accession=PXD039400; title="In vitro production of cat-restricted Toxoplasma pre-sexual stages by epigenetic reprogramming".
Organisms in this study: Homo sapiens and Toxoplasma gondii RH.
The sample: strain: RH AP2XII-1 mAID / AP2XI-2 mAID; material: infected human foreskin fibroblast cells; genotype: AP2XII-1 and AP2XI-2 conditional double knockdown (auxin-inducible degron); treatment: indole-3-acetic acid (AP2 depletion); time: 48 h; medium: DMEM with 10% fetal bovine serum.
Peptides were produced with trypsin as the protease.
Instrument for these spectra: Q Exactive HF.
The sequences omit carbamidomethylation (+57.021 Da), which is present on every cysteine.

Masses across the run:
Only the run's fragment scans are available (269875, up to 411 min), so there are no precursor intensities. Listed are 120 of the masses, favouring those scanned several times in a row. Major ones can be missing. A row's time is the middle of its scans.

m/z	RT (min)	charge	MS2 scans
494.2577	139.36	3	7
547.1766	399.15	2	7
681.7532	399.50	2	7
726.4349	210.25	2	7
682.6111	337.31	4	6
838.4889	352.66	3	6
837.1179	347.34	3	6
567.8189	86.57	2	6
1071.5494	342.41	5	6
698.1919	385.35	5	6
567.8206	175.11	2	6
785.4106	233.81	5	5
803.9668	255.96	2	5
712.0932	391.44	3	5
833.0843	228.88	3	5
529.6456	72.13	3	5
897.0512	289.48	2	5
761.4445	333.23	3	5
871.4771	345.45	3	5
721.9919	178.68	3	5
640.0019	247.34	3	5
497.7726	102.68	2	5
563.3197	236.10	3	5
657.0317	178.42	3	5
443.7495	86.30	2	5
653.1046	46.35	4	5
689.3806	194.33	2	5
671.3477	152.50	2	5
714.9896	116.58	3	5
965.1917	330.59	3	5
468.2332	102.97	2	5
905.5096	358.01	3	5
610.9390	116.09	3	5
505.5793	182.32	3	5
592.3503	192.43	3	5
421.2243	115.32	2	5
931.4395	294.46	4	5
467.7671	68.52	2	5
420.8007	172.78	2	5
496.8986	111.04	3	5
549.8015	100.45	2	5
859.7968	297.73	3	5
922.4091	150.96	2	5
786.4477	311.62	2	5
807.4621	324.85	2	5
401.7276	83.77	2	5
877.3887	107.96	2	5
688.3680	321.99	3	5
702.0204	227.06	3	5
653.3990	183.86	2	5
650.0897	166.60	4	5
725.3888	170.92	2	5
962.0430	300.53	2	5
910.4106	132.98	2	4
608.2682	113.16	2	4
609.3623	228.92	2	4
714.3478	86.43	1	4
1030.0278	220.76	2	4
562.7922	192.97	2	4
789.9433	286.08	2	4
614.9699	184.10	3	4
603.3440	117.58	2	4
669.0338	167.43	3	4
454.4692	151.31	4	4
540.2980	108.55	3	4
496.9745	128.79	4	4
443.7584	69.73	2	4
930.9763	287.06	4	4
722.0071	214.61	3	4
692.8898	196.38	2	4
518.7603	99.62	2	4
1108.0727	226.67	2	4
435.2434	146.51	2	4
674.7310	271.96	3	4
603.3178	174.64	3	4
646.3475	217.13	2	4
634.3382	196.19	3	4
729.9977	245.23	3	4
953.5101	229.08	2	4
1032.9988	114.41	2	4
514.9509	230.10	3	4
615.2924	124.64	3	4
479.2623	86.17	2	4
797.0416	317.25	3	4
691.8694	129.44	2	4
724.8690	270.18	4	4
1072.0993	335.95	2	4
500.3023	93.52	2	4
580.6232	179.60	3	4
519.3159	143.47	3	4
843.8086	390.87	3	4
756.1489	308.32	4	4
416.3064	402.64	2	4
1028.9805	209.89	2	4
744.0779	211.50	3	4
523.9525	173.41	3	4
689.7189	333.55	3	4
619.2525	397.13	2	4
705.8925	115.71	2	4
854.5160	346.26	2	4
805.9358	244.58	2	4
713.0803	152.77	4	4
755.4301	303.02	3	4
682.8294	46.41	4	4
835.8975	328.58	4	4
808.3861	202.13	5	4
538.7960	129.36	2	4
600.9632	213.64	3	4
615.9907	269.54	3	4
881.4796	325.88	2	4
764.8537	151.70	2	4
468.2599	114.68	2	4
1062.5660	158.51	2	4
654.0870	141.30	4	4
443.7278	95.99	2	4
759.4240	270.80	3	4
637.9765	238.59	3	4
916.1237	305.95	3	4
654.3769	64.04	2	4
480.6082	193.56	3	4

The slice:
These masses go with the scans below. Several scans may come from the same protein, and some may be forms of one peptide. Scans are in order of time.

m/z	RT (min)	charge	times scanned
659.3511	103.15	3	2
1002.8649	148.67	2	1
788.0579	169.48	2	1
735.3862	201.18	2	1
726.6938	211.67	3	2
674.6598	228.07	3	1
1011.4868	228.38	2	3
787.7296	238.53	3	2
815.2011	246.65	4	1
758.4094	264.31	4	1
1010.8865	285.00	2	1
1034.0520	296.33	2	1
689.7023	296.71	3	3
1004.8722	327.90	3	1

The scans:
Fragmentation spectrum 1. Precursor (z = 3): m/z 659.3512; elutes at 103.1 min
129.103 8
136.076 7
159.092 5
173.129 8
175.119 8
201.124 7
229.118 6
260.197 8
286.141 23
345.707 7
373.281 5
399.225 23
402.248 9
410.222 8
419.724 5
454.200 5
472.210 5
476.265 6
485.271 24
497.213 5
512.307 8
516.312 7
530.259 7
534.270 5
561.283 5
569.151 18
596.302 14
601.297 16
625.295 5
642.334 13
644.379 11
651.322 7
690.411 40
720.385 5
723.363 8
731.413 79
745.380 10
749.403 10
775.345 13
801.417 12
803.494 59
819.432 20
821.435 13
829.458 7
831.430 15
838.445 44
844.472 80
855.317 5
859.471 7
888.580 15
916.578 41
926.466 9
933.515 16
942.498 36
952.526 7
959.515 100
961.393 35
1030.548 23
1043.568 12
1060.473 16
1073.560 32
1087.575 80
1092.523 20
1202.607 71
Candidates:
  DVSDPFGLDNLLSEAKKK (uncertain)
Matched peaks: 690.411 y6 | 345.707 y6 2+ | 803.494 y7 | 402.248 y7 2+ | 916.578 y8 | 1060.473 b10 | 129.103 y1-H2O | 829.458 y15-NH3 2+
Apparently also in the isolation window: LDGADLSQLEVR, charge 2, m/z 658.35; its peaks: 175.119 y1 | 229.118 b2 | 286.141 b3 | 516.312 y4 | 959.515 y8 | 1030.548 y9 | 1087.575 y10

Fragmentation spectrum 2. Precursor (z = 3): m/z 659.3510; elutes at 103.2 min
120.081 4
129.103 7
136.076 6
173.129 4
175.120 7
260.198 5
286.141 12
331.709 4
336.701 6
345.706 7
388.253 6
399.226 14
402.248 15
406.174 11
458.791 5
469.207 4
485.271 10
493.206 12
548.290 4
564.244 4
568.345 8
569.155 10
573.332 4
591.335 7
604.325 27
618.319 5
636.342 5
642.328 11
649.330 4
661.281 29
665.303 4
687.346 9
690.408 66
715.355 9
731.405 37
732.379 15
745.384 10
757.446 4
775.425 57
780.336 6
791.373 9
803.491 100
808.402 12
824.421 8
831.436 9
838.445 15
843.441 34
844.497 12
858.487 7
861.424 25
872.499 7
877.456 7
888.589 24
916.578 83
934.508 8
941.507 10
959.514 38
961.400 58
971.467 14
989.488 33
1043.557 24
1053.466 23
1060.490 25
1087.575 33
Candidates:
  DVSDPFGLDNLLSEAKKK (probable)
Matched peaks: 690.408 y6 | 345.706 y6 2+ | 803.491 y7 | 402.248 y7 2+ | 916.578 y8 | 458.791 y8 2+ | 573.332 y10 2+ | 661.281 b6 | 129.103 y1-H2O | 336.701 y6-H2O 2+ | 120.081 imm. F

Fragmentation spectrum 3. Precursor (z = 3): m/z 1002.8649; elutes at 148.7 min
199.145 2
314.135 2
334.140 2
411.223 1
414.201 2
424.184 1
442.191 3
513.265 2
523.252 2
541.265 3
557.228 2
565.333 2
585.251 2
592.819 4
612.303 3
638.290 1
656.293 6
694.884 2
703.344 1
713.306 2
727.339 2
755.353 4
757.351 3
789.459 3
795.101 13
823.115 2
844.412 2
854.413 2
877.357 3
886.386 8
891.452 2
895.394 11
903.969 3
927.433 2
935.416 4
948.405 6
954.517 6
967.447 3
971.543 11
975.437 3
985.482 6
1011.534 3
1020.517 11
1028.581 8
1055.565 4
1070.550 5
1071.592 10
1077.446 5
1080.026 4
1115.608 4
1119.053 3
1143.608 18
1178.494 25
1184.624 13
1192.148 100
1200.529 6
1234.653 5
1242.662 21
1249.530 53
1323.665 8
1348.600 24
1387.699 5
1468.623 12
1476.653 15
Candidates:
  VVYCTPGSAEGVDALRPVTTTTSGIQVVK with an M+1 precursor (probable)
Matched peaks: 971.543 y19 2+ | 1071.592 y21 2+ | 1143.608 y23 2+ | 1192.148 y24 2+ | 1242.662 y25 2+ | 199.145 b2 | 935.416 b9 | 442.191 PGSAE internal

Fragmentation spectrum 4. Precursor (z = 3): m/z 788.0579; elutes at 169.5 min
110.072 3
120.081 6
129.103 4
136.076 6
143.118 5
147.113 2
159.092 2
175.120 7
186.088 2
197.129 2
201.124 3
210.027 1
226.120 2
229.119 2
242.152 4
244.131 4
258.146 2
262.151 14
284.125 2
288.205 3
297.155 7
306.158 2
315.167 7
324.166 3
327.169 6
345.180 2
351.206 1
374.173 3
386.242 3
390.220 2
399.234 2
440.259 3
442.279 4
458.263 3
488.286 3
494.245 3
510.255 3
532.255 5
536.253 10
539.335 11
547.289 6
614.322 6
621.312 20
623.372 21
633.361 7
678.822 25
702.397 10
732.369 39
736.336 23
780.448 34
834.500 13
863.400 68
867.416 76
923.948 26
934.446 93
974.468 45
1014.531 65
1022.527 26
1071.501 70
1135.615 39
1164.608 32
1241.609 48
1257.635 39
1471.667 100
Candidates:
  AVSGVTLYVDN[Deamidated]GLHAMGQAVDSR with an M+1 precursor (probable)
Matched peaks: 175.120 y1 | 262.151 y2 | 547.289 y5 | 732.369 y7 | 863.400 y8 | 934.446 y9 | 1071.501 y10 | 536.253 y10 2+ | 1241.609 y12 | 621.312 y12 2+ | 678.822 y13 2+ | 1471.667 y14 | 736.336 y14 2+ | 923.948 y17 2+ | 974.468 y18 2+ | 258.146 b3 | 315.167 b4 | 297.155 b4-H2O | 143.118 a2 | 186.088 GQ internal | 201.124 VT internal | 226.120 VSG-H2O internal | 244.131 VSG internal | 345.180 SGVT internal | 110.072 imm. H | 136.076 imm. Y

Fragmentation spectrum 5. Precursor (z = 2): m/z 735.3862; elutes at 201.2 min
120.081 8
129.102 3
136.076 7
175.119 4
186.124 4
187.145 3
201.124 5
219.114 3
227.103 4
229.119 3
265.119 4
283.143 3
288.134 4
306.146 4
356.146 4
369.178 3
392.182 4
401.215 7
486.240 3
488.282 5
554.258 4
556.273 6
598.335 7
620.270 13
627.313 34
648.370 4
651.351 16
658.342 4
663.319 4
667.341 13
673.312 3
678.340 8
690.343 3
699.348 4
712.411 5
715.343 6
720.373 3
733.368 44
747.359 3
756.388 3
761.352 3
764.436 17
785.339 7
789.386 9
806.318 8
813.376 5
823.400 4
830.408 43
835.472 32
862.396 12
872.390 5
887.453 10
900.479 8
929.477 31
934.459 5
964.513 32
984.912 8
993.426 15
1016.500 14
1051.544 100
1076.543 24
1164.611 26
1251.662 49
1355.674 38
Candidates:
  FASLSEALYIAER (secure)
Matched peaks: 175.119 y1 | 488.282 y4 | 651.351 y5 | 764.436 y6 | 835.472 y7 | 964.513 y8 | 1051.544 y9 | 1251.662 y11 | 219.114 b2 | 306.146 b3 | 288.134 b3-H2O | 401.215 b4-H2O | 201.124 SL internal | 120.081 imm. F | 136.076 imm. Y
Apparently also in the isolation window: LDYFVYIYESR, charge 2, m/z 734.36; its peaks: 229.119 b2 | 392.182 b3 | 554.258 y4 | 667.341 y5 | 830.408 y6 | 929.477 y7 | 1076.543 y8

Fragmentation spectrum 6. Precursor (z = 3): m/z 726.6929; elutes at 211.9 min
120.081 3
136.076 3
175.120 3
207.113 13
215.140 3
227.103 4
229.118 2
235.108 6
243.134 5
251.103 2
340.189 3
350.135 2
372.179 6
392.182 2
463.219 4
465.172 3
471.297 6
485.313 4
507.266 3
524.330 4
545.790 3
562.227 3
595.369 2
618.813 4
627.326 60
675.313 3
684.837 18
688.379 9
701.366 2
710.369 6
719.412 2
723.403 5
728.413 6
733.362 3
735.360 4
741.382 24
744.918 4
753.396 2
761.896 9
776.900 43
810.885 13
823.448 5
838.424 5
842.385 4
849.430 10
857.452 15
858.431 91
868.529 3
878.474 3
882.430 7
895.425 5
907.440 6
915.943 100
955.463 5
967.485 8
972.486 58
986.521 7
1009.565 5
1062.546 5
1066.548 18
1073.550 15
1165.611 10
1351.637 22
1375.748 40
Candidates:
  SFIDYAIDYSYNNAPLRR (secure)
Matched peaks: 175.120 y1 | 545.790 y9 2+ | 627.326 y10 2+ | 684.837 y11 2+ | 741.382 y12 2+ | 776.900 y13 2+ | 858.431 y14 2+ | 915.943 y15 2+ | 972.486 y16 2+ | 235.108 b2 | 463.219 b4 | 524.330 y4-NH3 | 595.369 y5-NH3 | 823.448 y7-NH3 | 986.521 y8-NH3 | 1073.550 y9-NH3 | 618.813 y10-NH3 2+ | 1351.637 y11-NH3 | 849.430 y14-H2O 2+ | 907.440 y15-NH3 2+ | 207.113 a2 | 229.118 ID internal | 251.103 YS internal | 350.135 DYA internal | 392.182 IDY internal | 120.081 imm. F | 136.076 imm. Y

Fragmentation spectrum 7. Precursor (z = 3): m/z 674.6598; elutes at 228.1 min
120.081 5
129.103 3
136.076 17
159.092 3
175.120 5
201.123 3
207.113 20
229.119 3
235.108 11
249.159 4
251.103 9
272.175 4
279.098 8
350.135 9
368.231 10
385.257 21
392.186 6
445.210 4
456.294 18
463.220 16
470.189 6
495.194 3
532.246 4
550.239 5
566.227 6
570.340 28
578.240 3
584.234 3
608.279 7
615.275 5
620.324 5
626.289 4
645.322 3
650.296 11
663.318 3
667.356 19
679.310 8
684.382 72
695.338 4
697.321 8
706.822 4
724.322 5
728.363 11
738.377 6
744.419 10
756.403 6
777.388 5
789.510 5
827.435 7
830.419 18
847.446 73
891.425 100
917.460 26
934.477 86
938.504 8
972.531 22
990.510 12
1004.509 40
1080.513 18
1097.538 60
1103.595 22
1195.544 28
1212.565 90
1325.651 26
Against scan 6, the neutral mass is about 156.10 Da lighter. Shared peaks include that scan's b2, b4 and y1.
Candidates:
  SFIDYAIDYSYNNAPLR (secure)
Matched peaks: 175.120 y1 | 385.257 y3 | 456.294 y4 | 570.340 y5 | 684.382 y6 | 847.446 y7 | 934.477 y8 | 1097.538 y9 | 1212.565 y10 | 1325.651 y11 | 235.108 b2 | 463.220 b4 | 626.289 b5 | 697.321 b6 | 368.231 y3-NH3 | 667.356 y6-NH3 | 830.419 y7-NH3 | 1080.513 y9-NH3 | 1195.544 y10-NH3 | 445.210 b4-H2O | 608.279 b5-H2O | 679.310 b6-H2O | 207.113 a2 | 201.123 ID-CO internal | 229.119 ID internal | 251.103 YS internal | 279.098 DY internal | 350.135 DYA internal | 120.081 imm. F | 136.076 imm. Y

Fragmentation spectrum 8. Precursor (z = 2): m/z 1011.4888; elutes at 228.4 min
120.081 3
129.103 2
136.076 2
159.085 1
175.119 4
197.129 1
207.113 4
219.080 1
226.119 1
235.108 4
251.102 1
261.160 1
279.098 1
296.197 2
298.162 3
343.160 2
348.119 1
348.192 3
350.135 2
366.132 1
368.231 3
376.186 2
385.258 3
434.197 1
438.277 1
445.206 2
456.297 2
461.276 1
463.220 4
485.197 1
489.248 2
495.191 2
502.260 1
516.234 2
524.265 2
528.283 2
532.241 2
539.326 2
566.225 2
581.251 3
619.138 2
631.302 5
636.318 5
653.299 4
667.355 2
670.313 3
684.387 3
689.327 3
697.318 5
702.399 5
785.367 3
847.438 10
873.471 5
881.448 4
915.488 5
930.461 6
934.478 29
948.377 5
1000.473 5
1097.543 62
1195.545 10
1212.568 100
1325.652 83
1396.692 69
Same neutral mass as scan 7, in a different charge state and at about the same time. The peaks in common include scan 7's y3, y4, y6, y7, y8, y9, y10 and y11.
Candidates:
  SFIDYAIDYSYNNAPLR (secure)
Matched peaks: 175.119 y1 | 385.258 y3 | 456.297 y4 | 684.387 y6 | 847.438 y7 | 934.478 y8 | 1097.543 y9 | 1212.568 y10 | 1325.652 y11 | 1396.692 y12 | 235.108 b2 | 348.192 b3 | 463.220 b4 | 697.318 b6 | 368.231 y3-NH3 | 667.355 y6-NH3 | 1195.545 y10-NH3 | 445.206 b4-H2O | 207.113 a2 | 251.102 YS internal | 261.160 FI internal | 279.098 DY internal | 348.119 DYS-H2O internal | 350.135 DYA internal | 366.132 DYS internal | 376.186 FID internal | 120.081 imm. F | 136.076 imm. Y

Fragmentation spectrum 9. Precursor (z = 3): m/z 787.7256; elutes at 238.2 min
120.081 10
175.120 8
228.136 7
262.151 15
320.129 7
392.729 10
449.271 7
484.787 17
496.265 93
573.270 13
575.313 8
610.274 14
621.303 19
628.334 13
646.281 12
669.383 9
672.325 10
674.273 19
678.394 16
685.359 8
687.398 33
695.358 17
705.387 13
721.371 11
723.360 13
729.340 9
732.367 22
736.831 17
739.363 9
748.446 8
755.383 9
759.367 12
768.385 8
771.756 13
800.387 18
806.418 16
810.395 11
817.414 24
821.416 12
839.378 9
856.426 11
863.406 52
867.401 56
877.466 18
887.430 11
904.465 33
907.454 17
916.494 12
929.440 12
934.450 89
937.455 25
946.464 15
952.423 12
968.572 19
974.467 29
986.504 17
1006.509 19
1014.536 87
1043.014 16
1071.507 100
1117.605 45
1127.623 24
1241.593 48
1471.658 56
Candidates:
  AVSGVTLYVDN[Deamidated]GLHAMGQAVDSR (probable)
Matched peaks: 175.120 y1 | 262.151 y2 | 732.367 y7 | 863.406 y8 | 934.450 y9 | 1071.507 y10 | 1241.593 y12 | 621.303 y12 2+ | 1471.658 y14 | 867.401 y16 2+ | 974.467 y18 2+

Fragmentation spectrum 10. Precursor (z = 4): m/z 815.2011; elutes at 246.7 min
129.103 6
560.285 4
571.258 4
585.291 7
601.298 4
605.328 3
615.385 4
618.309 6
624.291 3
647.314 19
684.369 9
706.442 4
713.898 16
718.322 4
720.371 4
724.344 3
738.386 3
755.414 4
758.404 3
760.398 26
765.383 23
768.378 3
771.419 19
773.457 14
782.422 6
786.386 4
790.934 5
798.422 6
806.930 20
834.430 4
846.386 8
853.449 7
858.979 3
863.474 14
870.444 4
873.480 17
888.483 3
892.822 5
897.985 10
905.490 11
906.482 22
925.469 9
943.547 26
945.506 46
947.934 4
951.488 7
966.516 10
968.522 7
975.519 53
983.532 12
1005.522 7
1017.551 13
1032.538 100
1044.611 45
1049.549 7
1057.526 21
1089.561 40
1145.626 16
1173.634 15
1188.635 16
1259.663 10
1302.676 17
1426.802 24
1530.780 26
Candidates:
  VKQDLGNIDILVHSLAN[Deamidated]GPEVTKPLLETSR (probable)
Matched peaks: 605.328 y5 | 943.547 y8 | 1044.611 y9 | 1426.802 y13 | 713.898 y13 2+ | 771.419 y14 2+ | 806.930 y15 2+ | 863.474 y16 2+ | 975.519 y18 2+ | 755.414 b7 | 983.532 b9 | 858.979 b16 2+ | 798.422 y7-NH3 | 897.985 y17-H2O 2+ | 966.516 y18-H2O 2+ | 738.386 b7-NH3 | 758.404 b14-NH3 2+ | 1049.549 b20-NH3 2+

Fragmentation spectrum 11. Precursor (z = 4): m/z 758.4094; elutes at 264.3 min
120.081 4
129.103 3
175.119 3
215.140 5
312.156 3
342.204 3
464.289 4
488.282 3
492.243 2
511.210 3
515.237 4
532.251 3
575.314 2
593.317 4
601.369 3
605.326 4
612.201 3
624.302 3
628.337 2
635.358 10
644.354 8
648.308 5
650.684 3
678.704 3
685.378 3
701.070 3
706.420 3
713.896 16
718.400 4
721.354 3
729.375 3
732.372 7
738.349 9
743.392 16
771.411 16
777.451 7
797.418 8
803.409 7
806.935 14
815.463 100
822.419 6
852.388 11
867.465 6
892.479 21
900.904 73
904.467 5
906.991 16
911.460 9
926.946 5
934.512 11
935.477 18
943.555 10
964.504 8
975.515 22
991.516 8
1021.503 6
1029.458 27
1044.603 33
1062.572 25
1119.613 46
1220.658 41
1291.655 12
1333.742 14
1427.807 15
Relative to scan 10, the neutral mass is about 227.17 Da lighter. Shared peaks include that scan's y5, y8, y9, y13 2+, y14 2+, y15 2+ and y18 2+.
Candidates:
  QDLGNIDILVHSLAN[Deamidated]GPEVTKPLLETSR (probable)
Matched peaks: 175.119 y1 | 492.243 y4 | 605.326 y5 | 718.400 y6 | 815.463 y7 | 943.555 y8 | 1044.603 y9 | 685.378 y12 2+ | 713.896 y13 2+ | 771.411 y14 2+ | 806.935 y15 2+ | 906.991 y17 2+ | 975.515 y18 2+ | 650.684 y18 3+ | 628.337 y11-NH3 2+ | 511.210 b5-NH3 | 624.302 b6-NH3 | 738.349 b7-H2O | 964.504 b9-H2O | 822.419 b16-H2O 2+ | 935.477 b18-H2O 2+ | 342.204 IDI internal

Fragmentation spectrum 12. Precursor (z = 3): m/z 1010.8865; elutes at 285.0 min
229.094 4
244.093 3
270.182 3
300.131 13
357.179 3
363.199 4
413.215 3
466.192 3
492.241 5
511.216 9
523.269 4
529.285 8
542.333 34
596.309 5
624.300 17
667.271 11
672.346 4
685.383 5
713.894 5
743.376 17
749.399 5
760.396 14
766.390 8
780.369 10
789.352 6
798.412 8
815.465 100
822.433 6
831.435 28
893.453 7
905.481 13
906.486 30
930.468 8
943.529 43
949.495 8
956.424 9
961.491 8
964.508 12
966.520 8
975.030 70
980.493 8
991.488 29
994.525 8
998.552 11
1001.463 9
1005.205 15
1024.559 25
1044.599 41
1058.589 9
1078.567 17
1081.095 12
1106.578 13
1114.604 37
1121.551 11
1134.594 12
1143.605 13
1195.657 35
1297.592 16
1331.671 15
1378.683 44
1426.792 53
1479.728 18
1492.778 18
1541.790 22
Candidates:
  QDLGNIDILVHSLANGPEVTKPLLETSR with an M+1 precursor (probable)
Matched peaks: 363.199 y3 | 492.241 y4 | 815.465 y7 | 1044.599 y9 | 685.383 y12 2+ | 1426.792 y13 | 713.894 y13 2+ | 906.486 y17 2+ | 975.030 y18 2+ | 1024.559 y19 2+ | 1081.095 y20 2+ | 244.093 b2 | 357.179 b3 | 966.520 y18-NH3 2+ | 511.216 b5-NH3 | 624.300 b6-NH3 | 964.508 b9-H2O | 822.433 b16-NH3 2+

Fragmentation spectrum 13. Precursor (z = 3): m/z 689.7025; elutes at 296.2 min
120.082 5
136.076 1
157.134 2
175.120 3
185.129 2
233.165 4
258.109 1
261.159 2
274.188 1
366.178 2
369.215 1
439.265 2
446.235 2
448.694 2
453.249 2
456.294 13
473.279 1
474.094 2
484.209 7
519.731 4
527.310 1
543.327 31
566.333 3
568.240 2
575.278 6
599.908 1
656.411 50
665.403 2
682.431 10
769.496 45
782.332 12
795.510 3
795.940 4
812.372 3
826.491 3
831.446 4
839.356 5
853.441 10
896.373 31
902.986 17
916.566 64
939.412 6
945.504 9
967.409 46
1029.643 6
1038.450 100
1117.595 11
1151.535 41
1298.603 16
Candidates:
  DLHSDDVGGAALFLLSPLAR (secure)
Matched peaks: 175.120 y1 | 456.294 y4 | 543.327 y5 | 656.411 y6 | 769.496 y7 | 916.566 y8 | 1029.643 y9 | 366.178 b3 | 568.240 b5 | 782.332 b7 | 839.356 b8 | 896.373 b9 | 448.694 b9 2+ | 967.409 b10 | 484.209 b10 2+ | 1038.450 b11 | 519.731 b11 2+ | 1151.535 b12 | 1298.603 b13 | 439.265 y4-NH3 | 157.134 AL-CO internal | 185.129 AL internal | 233.165 LF-CO internal | 261.159 LF internal | 369.215 SPLA internal | 120.082 imm. F

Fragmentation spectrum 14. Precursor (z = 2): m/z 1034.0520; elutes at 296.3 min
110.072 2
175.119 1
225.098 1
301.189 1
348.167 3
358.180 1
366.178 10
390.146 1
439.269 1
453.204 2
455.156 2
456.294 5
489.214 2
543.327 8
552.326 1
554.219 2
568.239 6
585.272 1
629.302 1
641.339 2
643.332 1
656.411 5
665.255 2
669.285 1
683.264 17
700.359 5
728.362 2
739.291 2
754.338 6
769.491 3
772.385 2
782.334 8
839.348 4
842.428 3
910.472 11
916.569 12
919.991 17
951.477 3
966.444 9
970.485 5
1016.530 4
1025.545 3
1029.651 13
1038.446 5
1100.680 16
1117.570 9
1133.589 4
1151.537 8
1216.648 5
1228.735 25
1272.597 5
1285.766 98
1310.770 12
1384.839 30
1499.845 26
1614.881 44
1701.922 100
The same neutral mass as scan 13, in a different charge state and at about the same time. Recurring here: scan 13's b12, y1, y4, y5, y6, y7, y8 and y9.
Candidates:
  DLHSDDVGGAALFLLSPLAR (secure)
Matched peaks: 175.119 y1 | 456.294 y4 | 543.327 y5 | 656.411 y6 | 769.491 y7 | 916.569 y8 | 1029.651 y9 | 1100.680 y10 | 1228.735 y12 | 1285.766 y13 | 1384.839 y14 | 1499.845 y15 | 1614.881 y16 | 1701.922 y17 | 919.991 y18 2+ | 366.178 b3 | 453.204 b4 | 568.239 b5 | 683.264 b6 | 782.334 b7 | 839.348 b8 | 1038.446 b11 | 1151.537 b12 | 439.269 y4-NH3 | 348.167 b3-H2O | 665.255 b6-H2O | 754.338 a7 | 1025.545 p-NH3 2+ | 225.098 HS internal | 455.156 HSDD internal | 110.072 imm. H

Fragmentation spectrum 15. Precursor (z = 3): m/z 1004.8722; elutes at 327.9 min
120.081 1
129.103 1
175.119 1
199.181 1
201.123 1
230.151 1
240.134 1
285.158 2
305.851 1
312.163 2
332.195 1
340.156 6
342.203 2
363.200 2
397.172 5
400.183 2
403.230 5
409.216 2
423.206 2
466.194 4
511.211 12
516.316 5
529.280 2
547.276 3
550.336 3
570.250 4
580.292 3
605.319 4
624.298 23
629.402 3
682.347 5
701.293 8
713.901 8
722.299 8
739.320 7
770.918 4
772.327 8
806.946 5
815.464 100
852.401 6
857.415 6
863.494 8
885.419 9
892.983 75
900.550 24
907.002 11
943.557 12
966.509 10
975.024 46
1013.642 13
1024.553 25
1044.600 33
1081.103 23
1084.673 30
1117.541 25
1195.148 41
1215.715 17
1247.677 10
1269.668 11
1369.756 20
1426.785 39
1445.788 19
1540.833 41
Against scan 11, this peptide measures about 18.01 Da lighter. Recurring here: that scan's y1, y5, y7, y8, y9 and y13 2+.
Candidates:
  [Gln->pyro-Glu]-QDLGNIDILVHSLANGPEVTKPLLETSR (secure)
Matched peaks: 175.119 y1 | 363.200 y3 | 605.319 y5 | 815.464 y7 | 943.557 y8 | 1044.600 y9 | 1369.756 y12 | 1426.785 y13 | 713.901 y13 2+ | 1540.833 y14 | 770.918 y14 2+ | 975.024 y18 2+ | 1024.553 y19 2+ | 1081.103 y20 2+ | 1195.148 y22 2+ | 340.156 b3 | 397.172 b4 | 511.211 b5 | 624.298 b6 | 739.320 b7 | 852.401 b8 | 966.509 y18-NH3 2+ | 722.299 b7-NH3 | 201.123 SL internal | 230.151 TK internal | 342.203 IDI internal | 400.183 DLGN internal | 409.216 HSLA internal

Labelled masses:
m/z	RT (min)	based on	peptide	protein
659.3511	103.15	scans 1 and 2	DVSDPFGLDNLLSEAKKK	SKIP/SNW domain-containing protein (B6KK05)
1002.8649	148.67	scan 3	VVYCTPGSAEGVDALRPVTTTTSGIQVVK with an M+1 precursor	SKIP/SNW domain-containing protein (B6KK05)
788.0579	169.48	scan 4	AVSGVTLYVDN[Deamidated]GLHAMGQAVDSR with an M+1 precursor	Enoyl-acyl carrier reductase (A0A0F7VDP1)
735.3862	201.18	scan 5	FASLSEALYIAER	SKIP/SNW domain-containing protein (B6KK05)
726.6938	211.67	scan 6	SFIDYAIDYSYNNAPLRR	Enoyl-acyl carrier reductase (A0A0F7VDP1)
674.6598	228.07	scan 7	SFIDYAIDYSYNNAPLR	Enoyl-acyl carrier reductase (A0A0F7VDP1)
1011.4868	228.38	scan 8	SFIDYAIDYSYNNAPLR	Enoyl-acyl carrier reductase (A0A0F7VDP1)
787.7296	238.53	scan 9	AVSGVTLYVDN[Deamidated]GLHAMGQAVDSR	Enoyl-acyl carrier reductase (A0A0F7VDP1)
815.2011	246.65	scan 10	VKQDLGNIDILVHSLAN[Deamidated]GPEVTKPLLETSR	Enoyl-acyl carrier reductase (A0A0F7VDP1)
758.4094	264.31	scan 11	QDLGNIDILVHSLAN[Deamidated]GPEVTKPLLETSR	Enoyl-acyl carrier reductase (A0A0F7VDP1)
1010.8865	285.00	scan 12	QDLGNIDILVHSLANGPEVTKPLLETSR with an M+1 precursor	Enoyl-acyl carrier reductase (A0A0F7VDP1)
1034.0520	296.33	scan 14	DLHSDDVGGAALFLLSPLAR	Enoyl-acyl carrier reductase (A0A0F7VDP1)
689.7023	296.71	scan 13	DLHSDDVGGAALFLLSPLAR	Enoyl-acyl carrier reductase (A0A0F7VDP1)
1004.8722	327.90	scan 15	[Gln->pyro-Glu]-QDLGNIDILVHSLANGPEVTKPLLETSR	Enoyl-acyl carrier reductase (A0A0F7VDP1)

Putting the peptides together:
- Scans 2, 3 and 5: 3 peptides of SKIP/SNW domain-containing protein (BN1205_022360, B6KK05, Toxoplasma gondii). These scans cover residues 154-182, 336-348 and 540-557 of its 557 residues. Scan 1 may belong here too.
- Scans 4, 6, 7, 8, 9, 10, 11, 12, 13, 14 and 15: 6 peptides of Enoyl-acyl carrier reductase (BN1205_000410, A0A0F7VDP1, Toxoplasma gondii). These scans cover residues 216-245 and 344-404 of its 417 residues.